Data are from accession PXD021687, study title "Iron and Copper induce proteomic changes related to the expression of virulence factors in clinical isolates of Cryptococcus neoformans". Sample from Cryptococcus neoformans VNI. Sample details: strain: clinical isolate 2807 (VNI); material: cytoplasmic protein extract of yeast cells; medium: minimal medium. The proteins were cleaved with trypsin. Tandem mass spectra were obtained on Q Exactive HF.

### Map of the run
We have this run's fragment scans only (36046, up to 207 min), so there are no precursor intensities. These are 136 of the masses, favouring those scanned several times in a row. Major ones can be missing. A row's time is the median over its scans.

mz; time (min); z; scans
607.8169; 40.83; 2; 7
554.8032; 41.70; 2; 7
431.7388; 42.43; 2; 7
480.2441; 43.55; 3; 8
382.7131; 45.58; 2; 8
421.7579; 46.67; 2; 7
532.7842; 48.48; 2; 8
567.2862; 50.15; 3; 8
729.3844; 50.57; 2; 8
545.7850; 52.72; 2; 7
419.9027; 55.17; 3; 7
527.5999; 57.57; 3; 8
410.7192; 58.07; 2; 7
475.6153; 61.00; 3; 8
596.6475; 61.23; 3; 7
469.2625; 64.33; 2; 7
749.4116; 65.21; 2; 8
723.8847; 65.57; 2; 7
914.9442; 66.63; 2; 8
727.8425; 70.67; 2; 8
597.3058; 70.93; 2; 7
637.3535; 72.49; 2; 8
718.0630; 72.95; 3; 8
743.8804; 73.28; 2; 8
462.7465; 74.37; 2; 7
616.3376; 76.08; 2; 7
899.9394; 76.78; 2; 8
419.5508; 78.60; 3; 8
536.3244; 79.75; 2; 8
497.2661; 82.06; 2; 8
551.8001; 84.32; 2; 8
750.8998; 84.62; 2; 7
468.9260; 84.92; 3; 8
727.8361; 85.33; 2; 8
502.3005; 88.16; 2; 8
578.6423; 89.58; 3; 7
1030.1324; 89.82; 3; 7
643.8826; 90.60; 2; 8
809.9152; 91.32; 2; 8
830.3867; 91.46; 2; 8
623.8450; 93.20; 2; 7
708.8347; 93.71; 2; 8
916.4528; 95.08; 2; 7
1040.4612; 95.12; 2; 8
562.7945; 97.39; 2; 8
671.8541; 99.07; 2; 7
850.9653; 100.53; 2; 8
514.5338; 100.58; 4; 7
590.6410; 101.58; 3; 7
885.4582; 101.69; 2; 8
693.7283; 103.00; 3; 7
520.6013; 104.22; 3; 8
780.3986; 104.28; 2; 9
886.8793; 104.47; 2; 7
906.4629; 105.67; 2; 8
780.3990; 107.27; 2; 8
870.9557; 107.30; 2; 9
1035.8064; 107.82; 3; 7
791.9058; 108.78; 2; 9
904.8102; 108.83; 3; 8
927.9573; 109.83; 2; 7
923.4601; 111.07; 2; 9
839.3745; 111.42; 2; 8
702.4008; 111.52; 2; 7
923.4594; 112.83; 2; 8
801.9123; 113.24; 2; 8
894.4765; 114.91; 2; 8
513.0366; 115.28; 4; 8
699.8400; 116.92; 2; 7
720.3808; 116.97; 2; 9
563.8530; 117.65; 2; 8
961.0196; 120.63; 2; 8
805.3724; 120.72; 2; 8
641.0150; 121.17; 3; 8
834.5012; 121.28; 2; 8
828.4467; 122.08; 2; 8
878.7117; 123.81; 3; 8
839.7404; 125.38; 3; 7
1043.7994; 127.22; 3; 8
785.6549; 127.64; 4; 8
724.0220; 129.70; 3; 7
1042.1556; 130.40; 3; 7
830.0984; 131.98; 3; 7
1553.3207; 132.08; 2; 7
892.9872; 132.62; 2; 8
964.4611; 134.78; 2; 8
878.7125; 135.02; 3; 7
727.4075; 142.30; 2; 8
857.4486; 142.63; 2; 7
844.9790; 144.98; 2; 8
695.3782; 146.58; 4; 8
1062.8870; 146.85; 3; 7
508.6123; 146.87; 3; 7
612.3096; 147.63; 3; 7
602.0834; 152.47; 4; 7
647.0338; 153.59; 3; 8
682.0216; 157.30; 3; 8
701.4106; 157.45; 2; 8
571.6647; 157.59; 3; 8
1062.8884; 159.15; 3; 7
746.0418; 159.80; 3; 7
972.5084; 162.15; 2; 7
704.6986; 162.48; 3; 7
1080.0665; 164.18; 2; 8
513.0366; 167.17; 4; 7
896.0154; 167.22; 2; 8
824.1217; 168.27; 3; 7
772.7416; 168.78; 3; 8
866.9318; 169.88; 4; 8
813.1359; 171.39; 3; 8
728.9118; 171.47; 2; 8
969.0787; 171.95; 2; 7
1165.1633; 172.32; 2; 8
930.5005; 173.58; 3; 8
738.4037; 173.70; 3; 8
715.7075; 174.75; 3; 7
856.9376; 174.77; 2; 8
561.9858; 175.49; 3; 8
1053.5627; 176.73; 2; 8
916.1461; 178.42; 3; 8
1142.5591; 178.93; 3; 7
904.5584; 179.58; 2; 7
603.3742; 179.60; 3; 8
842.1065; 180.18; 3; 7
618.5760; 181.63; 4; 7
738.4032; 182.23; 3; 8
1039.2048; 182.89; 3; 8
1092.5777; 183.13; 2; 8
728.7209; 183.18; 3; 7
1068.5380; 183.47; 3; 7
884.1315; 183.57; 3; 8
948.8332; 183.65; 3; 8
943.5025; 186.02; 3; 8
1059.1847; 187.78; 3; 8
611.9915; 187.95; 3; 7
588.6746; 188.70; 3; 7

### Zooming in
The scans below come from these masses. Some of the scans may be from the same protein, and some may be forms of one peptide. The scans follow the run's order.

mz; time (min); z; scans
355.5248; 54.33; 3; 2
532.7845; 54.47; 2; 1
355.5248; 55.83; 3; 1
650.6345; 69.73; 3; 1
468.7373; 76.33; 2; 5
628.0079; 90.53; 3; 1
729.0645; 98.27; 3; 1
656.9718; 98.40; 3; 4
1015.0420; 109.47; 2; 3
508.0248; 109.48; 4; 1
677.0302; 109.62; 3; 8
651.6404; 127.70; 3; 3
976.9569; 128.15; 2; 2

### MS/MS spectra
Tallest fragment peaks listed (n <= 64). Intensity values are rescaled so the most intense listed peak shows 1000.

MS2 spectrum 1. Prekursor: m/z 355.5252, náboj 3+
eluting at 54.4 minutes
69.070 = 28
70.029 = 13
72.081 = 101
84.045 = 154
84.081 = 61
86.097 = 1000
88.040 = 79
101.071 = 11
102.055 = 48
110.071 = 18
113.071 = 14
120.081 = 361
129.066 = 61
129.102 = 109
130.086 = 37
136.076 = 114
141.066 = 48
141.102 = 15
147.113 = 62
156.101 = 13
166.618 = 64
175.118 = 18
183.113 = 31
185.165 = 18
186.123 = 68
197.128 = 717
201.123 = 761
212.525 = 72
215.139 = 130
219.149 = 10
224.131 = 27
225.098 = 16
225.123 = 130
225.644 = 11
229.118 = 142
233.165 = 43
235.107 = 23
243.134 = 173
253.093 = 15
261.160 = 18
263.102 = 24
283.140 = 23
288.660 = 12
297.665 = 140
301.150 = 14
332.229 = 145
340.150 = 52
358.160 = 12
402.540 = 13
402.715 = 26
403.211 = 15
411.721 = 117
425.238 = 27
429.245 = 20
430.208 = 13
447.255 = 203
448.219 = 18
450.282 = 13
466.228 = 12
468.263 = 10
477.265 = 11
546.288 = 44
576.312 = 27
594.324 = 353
Best hit: ELDIFDGKK
How sure: very strong
Other contenders: none
From: D-lactaldehyde dehydrogenase (CNAG_02182, J9VN11)
Explained peaks: {"E-H2O immonium": 84.045, "K-NH3 immonium": 84.081, "L/I immonium": 86.097, "D immonium": 88.040, "a1": 102.055, "F immonium": 120.081, "y1-H2O": 129.102, "y1-NH3": 130.086, "y1": 147.113, "y3++": 166.618, "internal-GK": 186.123, "internal-LD-CO": 201.123, "a2": 215.139, "y4++": 224.131, "b2-H2O": 225.123, "internal-LD": 229.118, "internal-IF-CO": 233.165, "internal-FD-CO": 235.107, "b2": 243.134, "internal-IF": 261.160, "internal-FD": 263.102, "y5-H2O++": 288.660, "y5++": 297.665, "internal-DGK": 301.150, "y3": 332.229, "b3-H2O": 340.150, "b3": 358.160, "y7-H2O++": 402.715, "y7-NH3++": 403.211, "y7++": 411.721, "y4-H2O": 429.245, "y4": 447.255, "internal-FDGK": 448.219, "y8++": 468.263, "y5-H2O": 576.312, "y5": 594.324}

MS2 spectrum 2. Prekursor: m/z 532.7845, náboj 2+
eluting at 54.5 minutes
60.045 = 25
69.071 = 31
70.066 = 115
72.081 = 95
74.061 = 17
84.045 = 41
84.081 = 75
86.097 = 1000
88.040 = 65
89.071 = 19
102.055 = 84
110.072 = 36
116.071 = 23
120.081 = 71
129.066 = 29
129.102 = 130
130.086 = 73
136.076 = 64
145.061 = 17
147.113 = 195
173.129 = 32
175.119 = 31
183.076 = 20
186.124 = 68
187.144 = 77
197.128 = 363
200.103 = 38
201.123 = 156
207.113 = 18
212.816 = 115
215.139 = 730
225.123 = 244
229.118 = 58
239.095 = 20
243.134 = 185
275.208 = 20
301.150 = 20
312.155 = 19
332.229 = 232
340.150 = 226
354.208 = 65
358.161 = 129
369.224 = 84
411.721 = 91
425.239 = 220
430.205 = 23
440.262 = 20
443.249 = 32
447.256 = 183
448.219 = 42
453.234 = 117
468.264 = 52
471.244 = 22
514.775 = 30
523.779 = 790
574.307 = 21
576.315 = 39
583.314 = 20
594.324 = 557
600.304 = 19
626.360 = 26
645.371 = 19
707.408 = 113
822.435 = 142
The same neutral mass as scan 1, in a different charge state and at about the same time. Recurring here: scan 1's b2, b3, y1, y3, y4, y5, y7++ and y8++.
Best hit: ELDIFDGKK
How sure: very strong
Other contenders: none
From: D-lactaldehyde dehydrogenase (CNAG_02182, J9VN11)
Explained peaks: {"E-H2O immonium": 84.045, "K-NH3 immonium": 84.081, "L/I immonium": 86.097, "D immonium": 88.040, "a1": 102.055, "F immonium": 120.081, "y1-H2O": 129.102, "y1-NH3": 130.086, "y1": 147.113, "internal-GK": 186.124, "internal-LD-CO": 201.123, "a2": 215.139, "b2-H2O": 225.123, "internal-LD": 229.118, "b2": 243.134, "y2": 275.208, "internal-DGK": 301.150, "y3": 332.229, "b3-H2O": 340.150, "y6++": 354.208, "b3": 358.161, "y7++": 411.721, "a4": 443.249, "y4": 447.256, "internal-FDGK": 448.219, "b4-H2O": 453.234, "y8++": 468.264, "b4": 471.244, "prec-H2O++": 523.779, "y5-H2O": 576.315, "y5": 594.324, "b5-H2O": 600.304, "y6": 707.408, "y7": 822.435}

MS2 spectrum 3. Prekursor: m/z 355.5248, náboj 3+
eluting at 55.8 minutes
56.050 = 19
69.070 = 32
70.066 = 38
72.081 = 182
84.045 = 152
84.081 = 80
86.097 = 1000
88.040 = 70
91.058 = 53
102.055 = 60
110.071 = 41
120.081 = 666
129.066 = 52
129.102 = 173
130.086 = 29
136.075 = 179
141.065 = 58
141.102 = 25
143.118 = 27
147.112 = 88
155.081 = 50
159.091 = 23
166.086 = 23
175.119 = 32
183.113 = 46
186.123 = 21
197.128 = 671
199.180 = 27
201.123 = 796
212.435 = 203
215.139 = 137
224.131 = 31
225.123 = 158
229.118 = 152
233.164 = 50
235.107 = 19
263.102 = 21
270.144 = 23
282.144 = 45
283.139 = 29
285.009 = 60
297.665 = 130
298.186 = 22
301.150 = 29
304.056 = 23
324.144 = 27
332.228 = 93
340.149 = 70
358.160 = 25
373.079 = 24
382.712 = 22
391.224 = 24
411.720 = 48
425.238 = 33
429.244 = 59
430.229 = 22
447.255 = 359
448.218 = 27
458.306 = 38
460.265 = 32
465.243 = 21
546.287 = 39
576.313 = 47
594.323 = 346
Same precursor as scan 1. Shared peaks include that scan's b3, y1, y3, y4, y4++, y5, y5++ and y7++.
Best hit: ELDIFDGKK
How sure: very strong
Other contenders: none
From: D-lactaldehyde dehydrogenase (CNAG_02182, J9VN11)
Explained peaks: {"E-H2O immonium": 84.045, "K-NH3 immonium": 84.081, "L/I immonium": 86.097, "D immonium": 88.040, "a1": 102.055, "F immonium": 120.081, "y1-H2O": 129.102, "y1-NH3": 130.086, "y1": 147.112, "internal-GK": 186.123, "internal-LD-CO": 201.123, "a2": 215.139, "y4++": 224.131, "b2-H2O": 225.123, "internal-LD": 229.118, "internal-FD-CO": 235.107, "internal-FD": 263.102, "y5++": 297.665, "internal-DGK": 301.150, "y3": 332.228, "b3-H2O": 340.149, "b3": 358.160, "y7++": 411.720, "y4-H2O": 429.244, "y4-NH3": 430.229, "y4": 447.255, "internal-FDGK": 448.218, "y5-H2O": 576.313, "y5": 594.323}

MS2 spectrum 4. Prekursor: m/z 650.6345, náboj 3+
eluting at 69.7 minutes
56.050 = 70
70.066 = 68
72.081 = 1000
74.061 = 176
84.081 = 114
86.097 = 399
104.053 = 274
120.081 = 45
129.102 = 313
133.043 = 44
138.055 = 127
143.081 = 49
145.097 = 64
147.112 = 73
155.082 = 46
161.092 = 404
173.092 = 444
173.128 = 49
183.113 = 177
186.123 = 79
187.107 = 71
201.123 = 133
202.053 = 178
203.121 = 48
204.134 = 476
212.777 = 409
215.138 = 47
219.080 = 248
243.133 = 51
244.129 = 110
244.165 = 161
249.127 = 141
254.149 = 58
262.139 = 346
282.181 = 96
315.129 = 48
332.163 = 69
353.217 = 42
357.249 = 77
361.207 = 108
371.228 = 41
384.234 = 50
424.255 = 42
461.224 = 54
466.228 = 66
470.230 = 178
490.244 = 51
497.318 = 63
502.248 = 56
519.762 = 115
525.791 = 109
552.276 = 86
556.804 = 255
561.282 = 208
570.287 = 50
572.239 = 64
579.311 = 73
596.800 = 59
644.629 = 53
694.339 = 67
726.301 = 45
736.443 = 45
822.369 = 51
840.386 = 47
Best hit: SGTHDEVC(+57.02)KELDIFDGK
How sure: strong
Other contenders: none
From: D-lactaldehyde dehydrogenase (CNAG_02182, J9VN11)
Explained peaks: {"V immonium": 72.081, "y1++": 74.061, "K-NH3 immonium": 84.081, "L/I immonium": 86.097, "F immonium": 120.081, "y1-H2O": 129.102, "C(cam) immonium": 133.043, "y1": 147.112, "y2-H2O": 186.123, "y2-NH3": 187.107, "y2": 204.134, "internal-KEL-H2O": 353.217, "internal-KEL": 371.228, "y4": 466.228, "b10++": 572.239, "y5": 579.311, "prec-H2O+++": 644.629, "y6": 694.339, "b7": 726.301}

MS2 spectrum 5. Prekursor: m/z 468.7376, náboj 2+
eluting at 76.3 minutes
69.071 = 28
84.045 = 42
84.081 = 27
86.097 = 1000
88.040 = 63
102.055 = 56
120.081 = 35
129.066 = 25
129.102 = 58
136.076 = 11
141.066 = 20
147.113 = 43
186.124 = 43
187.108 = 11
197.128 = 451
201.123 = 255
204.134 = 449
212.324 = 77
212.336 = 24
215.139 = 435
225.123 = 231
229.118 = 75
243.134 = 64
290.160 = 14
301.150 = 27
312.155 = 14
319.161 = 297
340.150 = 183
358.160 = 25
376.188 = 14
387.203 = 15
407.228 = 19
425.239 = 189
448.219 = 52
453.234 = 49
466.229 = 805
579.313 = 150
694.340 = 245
Compared with scan 3, this peptide measures about 128.09 Da lighter. Recurring here: scan 3's b3 and y1. Moved by the same mass: scan 3's y3 to 204.134 (y2 here), y4 to 319.161 (y3 here), y5 to 466.229 (y4 here).
Best hit: ELDIFDGK
How sure: very strong
Other contenders: none
From: D-lactaldehyde dehydrogenase (CNAG_02182, J9VN11)
Explained peaks: {"E-H2O immonium": 84.045, "K-NH3 immonium": 84.081, "L/I immonium": 86.097, "D immonium": 88.040, "a1": 102.055, "F immonium": 120.081, "y1-H2O": 129.102, "y1": 147.113, "y2-H2O": 186.124, "y2-NH3": 187.108, "internal-LD-CO": 201.123, "y2": 204.134, "a2": 215.139, "b2-H2O": 225.123, "internal-LD": 229.118, "b2": 243.134, "y5++": 290.160, "y3-H2O": 301.150, "y3": 319.161, "b3-H2O": 340.150, "b3": 358.160, "internal-DIF": 376.188, "y4-H2O": 448.219, "b4-H2O": 453.234, "y4": 466.229, "y5": 579.313, "y6": 694.340}

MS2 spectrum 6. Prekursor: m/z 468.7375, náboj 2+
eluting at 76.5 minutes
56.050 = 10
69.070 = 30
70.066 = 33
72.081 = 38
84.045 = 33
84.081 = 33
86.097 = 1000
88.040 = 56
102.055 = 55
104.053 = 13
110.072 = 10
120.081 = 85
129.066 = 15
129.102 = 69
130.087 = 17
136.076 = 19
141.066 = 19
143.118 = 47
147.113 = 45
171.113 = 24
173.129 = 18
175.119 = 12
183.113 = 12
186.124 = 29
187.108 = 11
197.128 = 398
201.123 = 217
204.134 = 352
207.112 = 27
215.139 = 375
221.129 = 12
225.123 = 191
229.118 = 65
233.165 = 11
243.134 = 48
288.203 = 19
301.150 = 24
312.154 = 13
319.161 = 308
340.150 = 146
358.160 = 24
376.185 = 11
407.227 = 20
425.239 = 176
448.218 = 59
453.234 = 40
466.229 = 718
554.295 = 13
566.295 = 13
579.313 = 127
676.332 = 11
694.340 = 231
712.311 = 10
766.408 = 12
The same precursor as scan 5 and at about the same time. Recurring here: that scan's b2, b3, y1, y2, y3, y4, y5 and y6.
Best hit: ELDIFDGK
How sure: very strong
Other contenders: none
From: D-lactaldehyde dehydrogenase (CNAG_02182, J9VN11)
Explained peaks: {"E-H2O immonium": 84.045, "K-NH3 immonium": 84.081, "L/I immonium": 86.097, "D immonium": 88.040, "a1": 102.055, "F immonium": 120.081, "y1-H2O": 129.102, "y1-NH3": 130.087, "y1": 147.113, "y2-H2O": 186.124, "y2-NH3": 187.108, "internal-LD-CO": 201.123, "y2": 204.134, "a2": 215.139, "b2-H2O": 225.123, "internal-LD": 229.118, "b2": 243.134, "y3-H2O": 301.150, "y3": 319.161, "b3-H2O": 340.150, "b3": 358.160, "internal-DIF": 376.185, "y4-H2O": 448.218, "b4-H2O": 453.234, "y4": 466.229, "y5": 579.313, "y6-H2O": 676.332, "y6": 694.340}

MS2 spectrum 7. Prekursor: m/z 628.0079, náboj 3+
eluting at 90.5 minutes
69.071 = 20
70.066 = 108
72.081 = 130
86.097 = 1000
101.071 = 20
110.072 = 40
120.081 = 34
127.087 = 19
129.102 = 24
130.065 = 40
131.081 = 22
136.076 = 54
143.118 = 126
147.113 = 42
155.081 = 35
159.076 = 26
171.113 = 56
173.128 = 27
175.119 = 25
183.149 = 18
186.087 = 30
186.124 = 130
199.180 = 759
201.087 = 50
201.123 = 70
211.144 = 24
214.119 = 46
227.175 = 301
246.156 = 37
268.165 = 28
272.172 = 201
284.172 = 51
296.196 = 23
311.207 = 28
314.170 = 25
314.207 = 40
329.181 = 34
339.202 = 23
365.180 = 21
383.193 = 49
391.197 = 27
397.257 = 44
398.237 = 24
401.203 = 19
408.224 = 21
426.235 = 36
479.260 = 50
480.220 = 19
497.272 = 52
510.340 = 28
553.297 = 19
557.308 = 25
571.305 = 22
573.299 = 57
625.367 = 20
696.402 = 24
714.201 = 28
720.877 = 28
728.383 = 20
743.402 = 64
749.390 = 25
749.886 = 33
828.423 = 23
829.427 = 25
Best hit: IISAGPLAGQDYADILHK
How sure: very strong
Other contenders: none
From: D-lactaldehyde dehydrogenase (CNAG_02182, J9VN11)
Explained peaks: {"P immonium": 70.066, "L/I immonium": 86.097, "Q immonium": 101.071, "H immonium": 110.072, "internal-GP-CO": 127.087, "y1-H2O": 129.102, "internal-SA-CO": 131.081, "Y immonium": 136.076, "y1": 147.113, "internal-GP": 155.081, "internal-SA": 159.076, "internal-IS-CO": 173.128, "internal-PL-CO": 183.149, "internal-GQ": 186.087, "a2": 199.180, "internal-IS": 201.123, "internal-PL": 211.144, "b2": 227.175, "internal-GPL": 268.165, "y2": 284.172, "b3-H2O": 296.196, "b3": 314.207, "internal-ISAG": 329.181, "internal-AGPL": 339.202, "y3": 397.257, "internal-DILH": 479.260, "y4": 510.340, "y5": 625.367, "y6": 696.402, "y13++": 720.877, "y14++": 749.390, "y14++ 13C": 749.886, "y16++": 828.423}

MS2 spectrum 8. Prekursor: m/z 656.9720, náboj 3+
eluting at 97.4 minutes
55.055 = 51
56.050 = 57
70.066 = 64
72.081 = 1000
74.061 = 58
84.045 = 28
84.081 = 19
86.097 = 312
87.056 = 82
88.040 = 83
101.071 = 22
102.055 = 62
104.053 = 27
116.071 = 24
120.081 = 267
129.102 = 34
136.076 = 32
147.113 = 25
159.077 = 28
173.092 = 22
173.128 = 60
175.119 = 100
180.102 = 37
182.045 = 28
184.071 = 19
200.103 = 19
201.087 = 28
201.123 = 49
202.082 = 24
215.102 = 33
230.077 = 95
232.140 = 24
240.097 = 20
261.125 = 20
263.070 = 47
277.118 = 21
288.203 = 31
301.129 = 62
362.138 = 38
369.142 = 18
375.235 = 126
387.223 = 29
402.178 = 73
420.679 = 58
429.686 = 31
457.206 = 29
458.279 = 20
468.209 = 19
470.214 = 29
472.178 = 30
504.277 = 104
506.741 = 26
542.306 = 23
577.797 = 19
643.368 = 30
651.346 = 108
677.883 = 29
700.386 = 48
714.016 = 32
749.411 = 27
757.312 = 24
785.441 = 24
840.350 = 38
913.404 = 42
Best hit: YHTPEETVVDM(+15.99)FESLR
How sure: very strong
Other contenders: none
From: D-lactaldehyde dehydrogenase (CNAG_02182, J9VN11)
Explained peaks: {"P immonium": 70.066, "V immonium": 72.081, "T immonium": 74.061, "E-H2O immonium": 84.045, "L/I immonium": 86.097, "D immonium": 88.040, "E immonium": 102.055, "M immonium": 104.053, "F immonium": 120.081, "Y immonium": 136.076, "internal-TV-CO": 173.128, "y1": 175.119, "internal-TV": 201.123, "internal-VD": 215.102, "internal-DM(+15.99)": 263.070, "internal-FE": 277.118, "y2": 288.203, "b2": 301.129, "internal-VDM(+15.99)": 362.138, "y3": 375.235, "b3": 402.178, "b7-H2O++": 420.679, "b7++": 429.686, "y7++": 457.206, "b8-H2O++": 470.214, "y4": 504.277, "y8++": 506.741, "y5": 651.346, "b6": 757.312, "b7-H2O": 840.350, "y7": 913.404}

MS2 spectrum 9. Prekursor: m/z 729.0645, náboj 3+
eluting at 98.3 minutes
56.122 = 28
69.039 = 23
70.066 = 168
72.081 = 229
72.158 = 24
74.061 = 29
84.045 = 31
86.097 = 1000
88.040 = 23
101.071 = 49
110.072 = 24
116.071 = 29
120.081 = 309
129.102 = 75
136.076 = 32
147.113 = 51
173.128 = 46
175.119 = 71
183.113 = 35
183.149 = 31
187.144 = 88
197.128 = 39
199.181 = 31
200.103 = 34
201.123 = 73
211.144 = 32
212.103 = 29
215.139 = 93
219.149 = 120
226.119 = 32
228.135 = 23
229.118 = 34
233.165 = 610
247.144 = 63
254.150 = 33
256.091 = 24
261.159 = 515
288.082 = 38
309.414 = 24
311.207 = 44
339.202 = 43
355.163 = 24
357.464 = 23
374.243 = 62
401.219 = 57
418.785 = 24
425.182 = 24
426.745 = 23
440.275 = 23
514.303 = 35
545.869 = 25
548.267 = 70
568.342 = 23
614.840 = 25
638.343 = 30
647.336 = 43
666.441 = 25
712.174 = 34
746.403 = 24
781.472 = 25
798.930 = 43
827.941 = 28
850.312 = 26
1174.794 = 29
Best hit: FIISAGPLAGQDYADILHKR
How sure: strong
Other contenders: none
From: D-lactaldehyde dehydrogenase (CNAG_02182, J9VN11)
Explained peaks: {"P immonium": 70.066, "Q-NH3 immonium": 84.045, "L/I immonium": 86.097, "D immonium": 88.040, "Q immonium": 101.071, "H immonium": 110.072, "F immonium": 120.081, "Y immonium": 136.076, "internal-IS-CO": 173.128, "y1": 175.119, "internal-IS-H2O": 183.113, "internal-PL-CO": 183.149, "internal-IS": 201.123, "internal-PL": 211.144, "internal-AGP": 226.119, "internal-DI": 229.118, "a2": 233.165, "b2": 261.159, "internal-AGPL": 339.202, "b3": 374.243, "y3": 440.275, "b5-H2O": 514.303, "y5": 666.441, "y6": 781.472, "y14++": 798.930}

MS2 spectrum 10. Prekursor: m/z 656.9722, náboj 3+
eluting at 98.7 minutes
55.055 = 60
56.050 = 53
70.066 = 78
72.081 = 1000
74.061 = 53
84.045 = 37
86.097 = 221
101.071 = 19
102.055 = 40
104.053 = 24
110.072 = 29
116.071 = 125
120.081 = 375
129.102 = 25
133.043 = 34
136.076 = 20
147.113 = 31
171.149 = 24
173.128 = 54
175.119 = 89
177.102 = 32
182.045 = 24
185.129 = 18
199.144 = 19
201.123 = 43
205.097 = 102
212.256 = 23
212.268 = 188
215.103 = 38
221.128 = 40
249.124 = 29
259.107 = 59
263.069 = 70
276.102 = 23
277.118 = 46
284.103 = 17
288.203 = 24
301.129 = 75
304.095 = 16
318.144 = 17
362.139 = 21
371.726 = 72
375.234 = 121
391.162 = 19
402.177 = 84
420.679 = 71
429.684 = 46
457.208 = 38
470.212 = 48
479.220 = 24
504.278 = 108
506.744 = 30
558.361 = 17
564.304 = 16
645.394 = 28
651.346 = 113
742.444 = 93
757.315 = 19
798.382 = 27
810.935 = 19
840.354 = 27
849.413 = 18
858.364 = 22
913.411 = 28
Same precursor as scan 8. The peaks in common include that scan's y1, y2, y3, y4, y5, y7, y7++ and y8++.
Best hit: YHTPEETVVDM(+15.99)FESLR
How sure: very strong
Other contenders: none
From: D-lactaldehyde dehydrogenase (CNAG_02182, J9VN11)
Explained peaks: {"P immonium": 70.066, "V immonium": 72.081, "T immonium": 74.061, "E-H2O immonium": 84.045, "L/I immonium": 86.097, "E immonium": 102.055, "M immonium": 104.053, "H immonium": 110.072, "F immonium": 120.081, "Y immonium": 136.076, "internal-VV-CO": 171.149, "internal-TV-CO": 173.128, "y1": 175.119, "internal-VV": 199.144, "internal-TV": 201.123, "internal-VD": 215.103, "internal-FE-CO": 249.124, "internal-FE-H2O": 259.107, "internal-DM(+15.99)": 263.069, "internal-FE": 277.118, "y2": 288.203, "b2": 301.129, "internal-VDM(+15.99)": 362.139, "y3": 375.234, "b3": 402.177, "b7-H2O++": 420.679, "b7++": 429.684, "y7++": 457.208, "b8-H2O++": 470.212, "b8++": 479.220, "y4": 504.278, "y8++": 506.744, "y5": 651.346, "b6": 757.315, "y6": 798.382, "b7-H2O": 840.354, "y7-CH4SO": 849.413, "b7": 858.364, "y7": 913.411}

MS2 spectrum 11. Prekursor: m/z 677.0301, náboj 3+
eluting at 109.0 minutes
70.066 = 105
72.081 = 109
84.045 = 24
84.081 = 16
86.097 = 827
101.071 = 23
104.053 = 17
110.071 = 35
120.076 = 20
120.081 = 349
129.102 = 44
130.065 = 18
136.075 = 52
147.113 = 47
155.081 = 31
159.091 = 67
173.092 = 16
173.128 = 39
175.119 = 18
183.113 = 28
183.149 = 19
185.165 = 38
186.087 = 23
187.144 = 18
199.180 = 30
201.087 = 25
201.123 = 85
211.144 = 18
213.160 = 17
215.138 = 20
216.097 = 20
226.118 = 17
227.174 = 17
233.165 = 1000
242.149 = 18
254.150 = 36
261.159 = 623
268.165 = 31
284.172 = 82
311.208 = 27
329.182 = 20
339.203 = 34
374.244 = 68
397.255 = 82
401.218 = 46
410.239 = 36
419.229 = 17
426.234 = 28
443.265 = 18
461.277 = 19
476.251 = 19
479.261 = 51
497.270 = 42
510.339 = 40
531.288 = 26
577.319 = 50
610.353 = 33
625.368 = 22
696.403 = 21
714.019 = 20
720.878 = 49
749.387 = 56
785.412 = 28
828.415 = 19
Against scan 7, the neutral mass is about 147.07 Da heavier. Recurring here: scan 7's y2, y3, y4, y5, y6, y13++, y14++ and y16++. Moved by the same mass: that scan's b2 to 374.244 (b3 here), b3 to 461.277 (b4 here).
Best hit: FIISAGPLAGQDYADILHK
How sure: very strong
Other contenders: none
From: D-lactaldehyde dehydrogenase (CNAG_02182, J9VN11)
Explained peaks: {"P immonium": 70.066, "Q-NH3 immonium": 84.045, "K-NH3 immonium": 84.081, "L/I immonium": 86.097, "Q immonium": 101.071, "H immonium": 110.071, "F immonium": 120.081, "y1-H2O": 129.102, "Y immonium": 136.075, "y1": 147.113, "internal-GP": 155.081, "internal-IS-CO": 173.128, "internal-IS-H2O": 183.113, "internal-PL-CO": 183.149, "internal-GQ": 186.087, "internal-II-CO": 199.180, "internal-IS": 201.123, "internal-PL": 211.144, "internal-SAG": 216.097, "internal-AGP": 226.118, "internal-II": 227.174, "a2": 233.165, "internal-LAG": 242.149, "b2": 261.159, "internal-GPL": 268.165, "y2": 284.172, "internal-ISAG": 329.182, "internal-AGPL": 339.203, "b3": 374.244, "y3": 397.255, "b4-H2O": 443.265, "b4": 461.277, "internal-DILH": 479.261, "y4": 510.339, "y5": 625.368, "y6": 696.403, "y13++": 720.878, "y14++": 749.387, "y16++": 828.415}

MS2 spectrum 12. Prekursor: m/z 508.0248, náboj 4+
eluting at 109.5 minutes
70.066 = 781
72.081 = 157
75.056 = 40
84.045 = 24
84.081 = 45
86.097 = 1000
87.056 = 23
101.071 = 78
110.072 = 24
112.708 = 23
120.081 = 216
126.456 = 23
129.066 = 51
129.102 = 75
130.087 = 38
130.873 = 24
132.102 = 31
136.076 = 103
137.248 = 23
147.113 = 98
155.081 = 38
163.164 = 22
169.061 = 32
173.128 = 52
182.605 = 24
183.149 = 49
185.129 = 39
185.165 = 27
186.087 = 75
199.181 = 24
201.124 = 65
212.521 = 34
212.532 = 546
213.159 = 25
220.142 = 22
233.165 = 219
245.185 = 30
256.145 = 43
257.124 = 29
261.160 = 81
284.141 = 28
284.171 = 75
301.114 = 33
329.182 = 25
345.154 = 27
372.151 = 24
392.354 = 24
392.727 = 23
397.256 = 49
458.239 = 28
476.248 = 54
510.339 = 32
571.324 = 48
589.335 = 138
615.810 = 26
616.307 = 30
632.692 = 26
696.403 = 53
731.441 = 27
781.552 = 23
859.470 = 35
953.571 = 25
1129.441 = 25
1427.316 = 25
Same neutral mass as scan 11, in a different charge state. Shared peaks include scan 11's b2, y1, y2, y3, y4 and y6.
Best hit: FIISAGPLAGQDYADILHK
How sure: very strong
Other contenders: none
From: D-lactaldehyde dehydrogenase (CNAG_02182, J9VN11)
Explained peaks: {"P immonium": 70.066, "Q-NH3 immonium": 84.045, "K-NH3 immonium": 84.081, "L/I immonium": 86.097, "Q immonium": 101.071, "H immonium": 110.072, "F immonium": 120.081, "internal-AG": 129.066, "y1-H2O": 129.102, "y1-NH3": 130.087, "Y immonium": 136.076, "y1": 147.113, "internal-GP": 155.081, "internal-IS-CO": 173.128, "internal-LA": 185.129, "internal-GQ": 186.087, "internal-IS": 201.124, "a2": 233.165, "internal-AGQ": 257.124, "b2": 261.160, "y2": 284.171, "internal-GQD": 301.114, "internal-ISAG": 329.182, "internal-AGQD": 372.151, "y3": 397.256, "y4": 510.339, "b6-H2O": 571.324, "b6": 589.335, "y11++": 615.810, "y11++ 13C": 616.307, "y6": 696.403, "y7": 859.470}

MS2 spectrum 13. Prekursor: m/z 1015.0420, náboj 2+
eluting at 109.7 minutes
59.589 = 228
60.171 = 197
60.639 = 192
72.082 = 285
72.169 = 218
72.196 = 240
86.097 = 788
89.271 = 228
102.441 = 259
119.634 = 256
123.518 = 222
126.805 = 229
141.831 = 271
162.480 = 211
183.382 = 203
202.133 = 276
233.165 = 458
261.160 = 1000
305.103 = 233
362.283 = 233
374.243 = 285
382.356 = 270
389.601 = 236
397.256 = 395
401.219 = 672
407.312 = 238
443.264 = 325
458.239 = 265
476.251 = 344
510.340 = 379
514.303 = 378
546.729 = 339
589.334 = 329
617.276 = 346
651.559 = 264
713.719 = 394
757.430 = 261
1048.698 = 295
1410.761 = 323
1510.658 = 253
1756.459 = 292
Same neutral mass as scan 12, in a different charge state and at about the same time. Recurring here: scan 12's b2, b6, y3 and y4.
Best hit: FIISAGPLAGQDYADILHK
How sure: strong
Other contenders: none
From: D-lactaldehyde dehydrogenase (CNAG_02182, J9VN11)
Explained peaks: {"L/I immonium": 86.097, "a2": 233.165, "b2": 261.160, "b3": 374.243, "y3": 397.256, "b4-H2O": 443.264, "y4": 510.340, "b5-H2O": 514.303, "b6": 589.334}

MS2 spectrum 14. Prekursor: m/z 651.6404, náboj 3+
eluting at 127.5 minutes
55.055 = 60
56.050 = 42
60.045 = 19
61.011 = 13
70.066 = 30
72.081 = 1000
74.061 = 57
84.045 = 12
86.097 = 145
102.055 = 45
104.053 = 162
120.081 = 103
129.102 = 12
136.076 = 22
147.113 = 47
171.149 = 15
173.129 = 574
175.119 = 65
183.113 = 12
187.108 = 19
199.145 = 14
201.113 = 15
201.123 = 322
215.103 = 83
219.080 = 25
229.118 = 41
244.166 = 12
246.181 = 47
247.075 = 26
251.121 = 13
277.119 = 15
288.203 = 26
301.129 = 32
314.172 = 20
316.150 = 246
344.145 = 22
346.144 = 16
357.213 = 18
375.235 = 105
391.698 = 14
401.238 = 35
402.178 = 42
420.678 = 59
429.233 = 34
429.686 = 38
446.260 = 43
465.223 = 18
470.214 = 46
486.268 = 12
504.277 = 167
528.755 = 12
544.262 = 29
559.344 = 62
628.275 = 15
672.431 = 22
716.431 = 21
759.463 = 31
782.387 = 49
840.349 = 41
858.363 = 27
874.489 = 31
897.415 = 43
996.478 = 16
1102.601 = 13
Compared with scan 8, this peptide measures about 15.99 Da lighter. Shared peaks include scan 8's b2, b3, b7++, y1, y2, y3 and y4. Moved by the same mass: that scan's y7 to 897.415.
Best hit: YHTPEETVVDMFESLR
How sure: very strong
Other contenders: none
From: D-lactaldehyde dehydrogenase (CNAG_02182, J9VN11)
Explained peaks: {"S immonium": 60.045, "P immonium": 70.066, "V immonium": 72.081, "T immonium": 74.061, "E-H2O immonium": 84.045, "L/I immonium": 86.097, "E immonium": 102.055, "M immonium": 104.053, "F immonium": 120.081, "Y immonium": 136.076, "internal-VV-CO": 171.149, "internal-TV-CO": 173.129, "y1": 175.119, "internal-TV-H2O": 183.113, "internal-VD-CO": 187.108, "internal-VV": 199.145, "internal-TV": 201.123, "internal-VD": 215.103, "internal-DM-CO": 219.080, "internal-DM": 247.075, "internal-FE": 277.119, "y2": 288.203, "b2": 301.129, "internal-VVD": 314.172, "internal-VDM": 346.144, "y3": 375.235, "y6++": 391.698, "b3": 402.178, "b7-H2O++": 420.678, "internal-ETVV": 429.233, "b7++": 429.686, "b8-H2O++": 470.214, "y4-H2O": 486.268, "y4": 504.277, "b9++": 528.755, "b5": 628.275, "y6": 782.387, "b7-H2O": 840.349, "b7": 858.363, "y7": 897.415, "y8": 996.478}

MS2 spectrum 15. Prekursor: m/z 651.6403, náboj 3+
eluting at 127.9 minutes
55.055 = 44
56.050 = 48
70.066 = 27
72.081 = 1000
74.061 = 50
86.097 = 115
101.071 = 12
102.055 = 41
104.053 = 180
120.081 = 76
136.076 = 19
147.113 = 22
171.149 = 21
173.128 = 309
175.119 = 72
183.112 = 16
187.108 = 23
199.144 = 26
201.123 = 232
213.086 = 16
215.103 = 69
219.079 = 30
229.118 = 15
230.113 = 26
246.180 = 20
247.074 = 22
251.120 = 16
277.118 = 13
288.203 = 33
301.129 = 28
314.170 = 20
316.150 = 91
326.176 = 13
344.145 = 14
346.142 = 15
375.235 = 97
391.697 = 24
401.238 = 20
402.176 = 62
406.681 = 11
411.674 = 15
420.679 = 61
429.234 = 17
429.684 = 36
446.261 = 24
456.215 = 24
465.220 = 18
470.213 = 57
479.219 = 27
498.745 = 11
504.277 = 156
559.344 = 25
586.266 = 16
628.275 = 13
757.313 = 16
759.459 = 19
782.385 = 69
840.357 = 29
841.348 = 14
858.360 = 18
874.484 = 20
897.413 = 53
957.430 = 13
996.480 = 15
The same precursor as scan 14 and at about the same time. Shared peaks include that scan's y1, y2, y3, y4, y6, y6++, y7 and y8.
Best hit: YHTPEETVVDMFESLR
How sure: very strong
Other contenders: none
From: D-lactaldehyde dehydrogenase (CNAG_02182, J9VN11)
Explained peaks: {"P immonium": 70.066, "V immonium": 72.081, "T immonium": 74.061, "L/I immonium": 86.097, "E immonium": 102.055, "M immonium": 104.053, "F immonium": 120.081, "Y immonium": 136.076, "internal-VV-CO": 171.149, "internal-TV-CO": 173.128, "y1": 175.119, "internal-TV-H2O": 183.112, "internal-VD-CO": 187.108, "internal-VV": 199.144, "internal-TV": 201.123, "internal-VD": 215.103, "internal-DM-CO": 219.079, "internal-DM": 247.074, "internal-FE": 277.118, "y2": 288.203, "b2": 301.129, "internal-VVD": 314.170, "y5++": 326.176, "internal-VDM": 346.142, "y3": 375.235, "y6++": 391.697, "b3": 402.176, "b7-H2O++": 420.679, "internal-ETVV": 429.234, "b7++": 429.684, "b8-H2O++": 470.213, "b8++": 479.219, "y8++": 498.745, "y4": 504.277, "b10++": 586.266, "b5": 628.275, "b6": 757.313, "y6": 782.385, "b7-H2O": 840.357, "b7": 858.360, "y7": 897.413, "b8": 957.430, "y8": 996.480}

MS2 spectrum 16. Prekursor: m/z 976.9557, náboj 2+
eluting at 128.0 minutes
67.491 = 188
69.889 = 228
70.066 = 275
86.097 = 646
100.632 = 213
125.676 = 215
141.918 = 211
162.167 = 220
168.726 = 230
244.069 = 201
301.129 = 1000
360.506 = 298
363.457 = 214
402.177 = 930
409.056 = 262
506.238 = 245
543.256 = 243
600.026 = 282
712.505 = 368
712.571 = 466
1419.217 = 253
Best hit: YHTPEETVVDMFESLR
How sure: weak
Other contenders: none
From: D-lactaldehyde dehydrogenase (CNAG_02182, J9VN11), if the peptide is right
Explained peaks: {"P immonium": 70.066, "L/I immonium": 86.097, "b2": 301.129, "b3": 402.177}

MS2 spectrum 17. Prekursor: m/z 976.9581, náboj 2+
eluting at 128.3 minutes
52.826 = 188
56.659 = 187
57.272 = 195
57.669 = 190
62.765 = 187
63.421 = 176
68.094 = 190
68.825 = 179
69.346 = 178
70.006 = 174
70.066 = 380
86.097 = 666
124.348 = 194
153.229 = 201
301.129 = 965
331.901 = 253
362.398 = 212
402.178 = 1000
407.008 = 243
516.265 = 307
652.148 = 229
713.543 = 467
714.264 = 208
Best hit: YHTPEETVVDMFESLR
How sure: weak
Other contenders: none
From: D-lactaldehyde dehydrogenase (CNAG_02182, J9VN11), if the peptide is right
Explained peaks: {"P immonium": 70.066, "L/I immonium": 86.097, "b2": 301.129, "b3": 402.178}

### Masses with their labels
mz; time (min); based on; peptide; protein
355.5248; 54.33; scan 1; ELDIFDGKK; D-lactaldehyde dehydrogenase (J9VN11)
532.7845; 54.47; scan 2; ELDIFDGKK; D-lactaldehyde dehydrogenase (J9VN11)
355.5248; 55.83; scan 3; ELDIFDGKK; D-lactaldehyde dehydrogenase (J9VN11)
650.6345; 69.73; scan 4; SGTHDEVC(+57.02)KELDIFDGK; D-lactaldehyde dehydrogenase (J9VN11)
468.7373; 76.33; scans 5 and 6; ELDIFDGK; D-lactaldehyde dehydrogenase (J9VN11)
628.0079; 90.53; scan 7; IISAGPLAGQDYADILHK; D-lactaldehyde dehydrogenase (J9VN11)
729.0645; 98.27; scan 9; FIISAGPLAGQDYADILHKR; D-lactaldehyde dehydrogenase (J9VN11)
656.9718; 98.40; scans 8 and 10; YHTPEETVVDM(+15.99)FESLR; D-lactaldehyde dehydrogenase (J9VN11)
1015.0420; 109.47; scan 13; FIISAGPLAGQDYADILHK; D-lactaldehyde dehydrogenase (J9VN11)
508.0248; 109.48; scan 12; FIISAGPLAGQDYADILHK; D-lactaldehyde dehydrogenase (J9VN11)
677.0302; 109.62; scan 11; FIISAGPLAGQDYADILHK; D-lactaldehyde dehydrogenase (J9VN11)
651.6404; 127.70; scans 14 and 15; YHTPEETVVDMFESLR; D-lactaldehyde dehydrogenase (J9VN11)
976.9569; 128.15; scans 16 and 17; YHTPEETVVDMFESLR (uncertain); D-lactaldehyde dehydrogenase (J9VN11), if the peptide is right

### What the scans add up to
- Scans 1, 2, 3, 4, 5, 6, 7, 8, 9, 10, 11, 12, 13, 14 and 15: 7 peptides of D-lactaldehyde dehydrogenase (CNAG_02182, J9VN11). These scans cover residues 268-287, 299-316 and 325-340 of its 346 residues. Scans 16 and 17 may belong here too.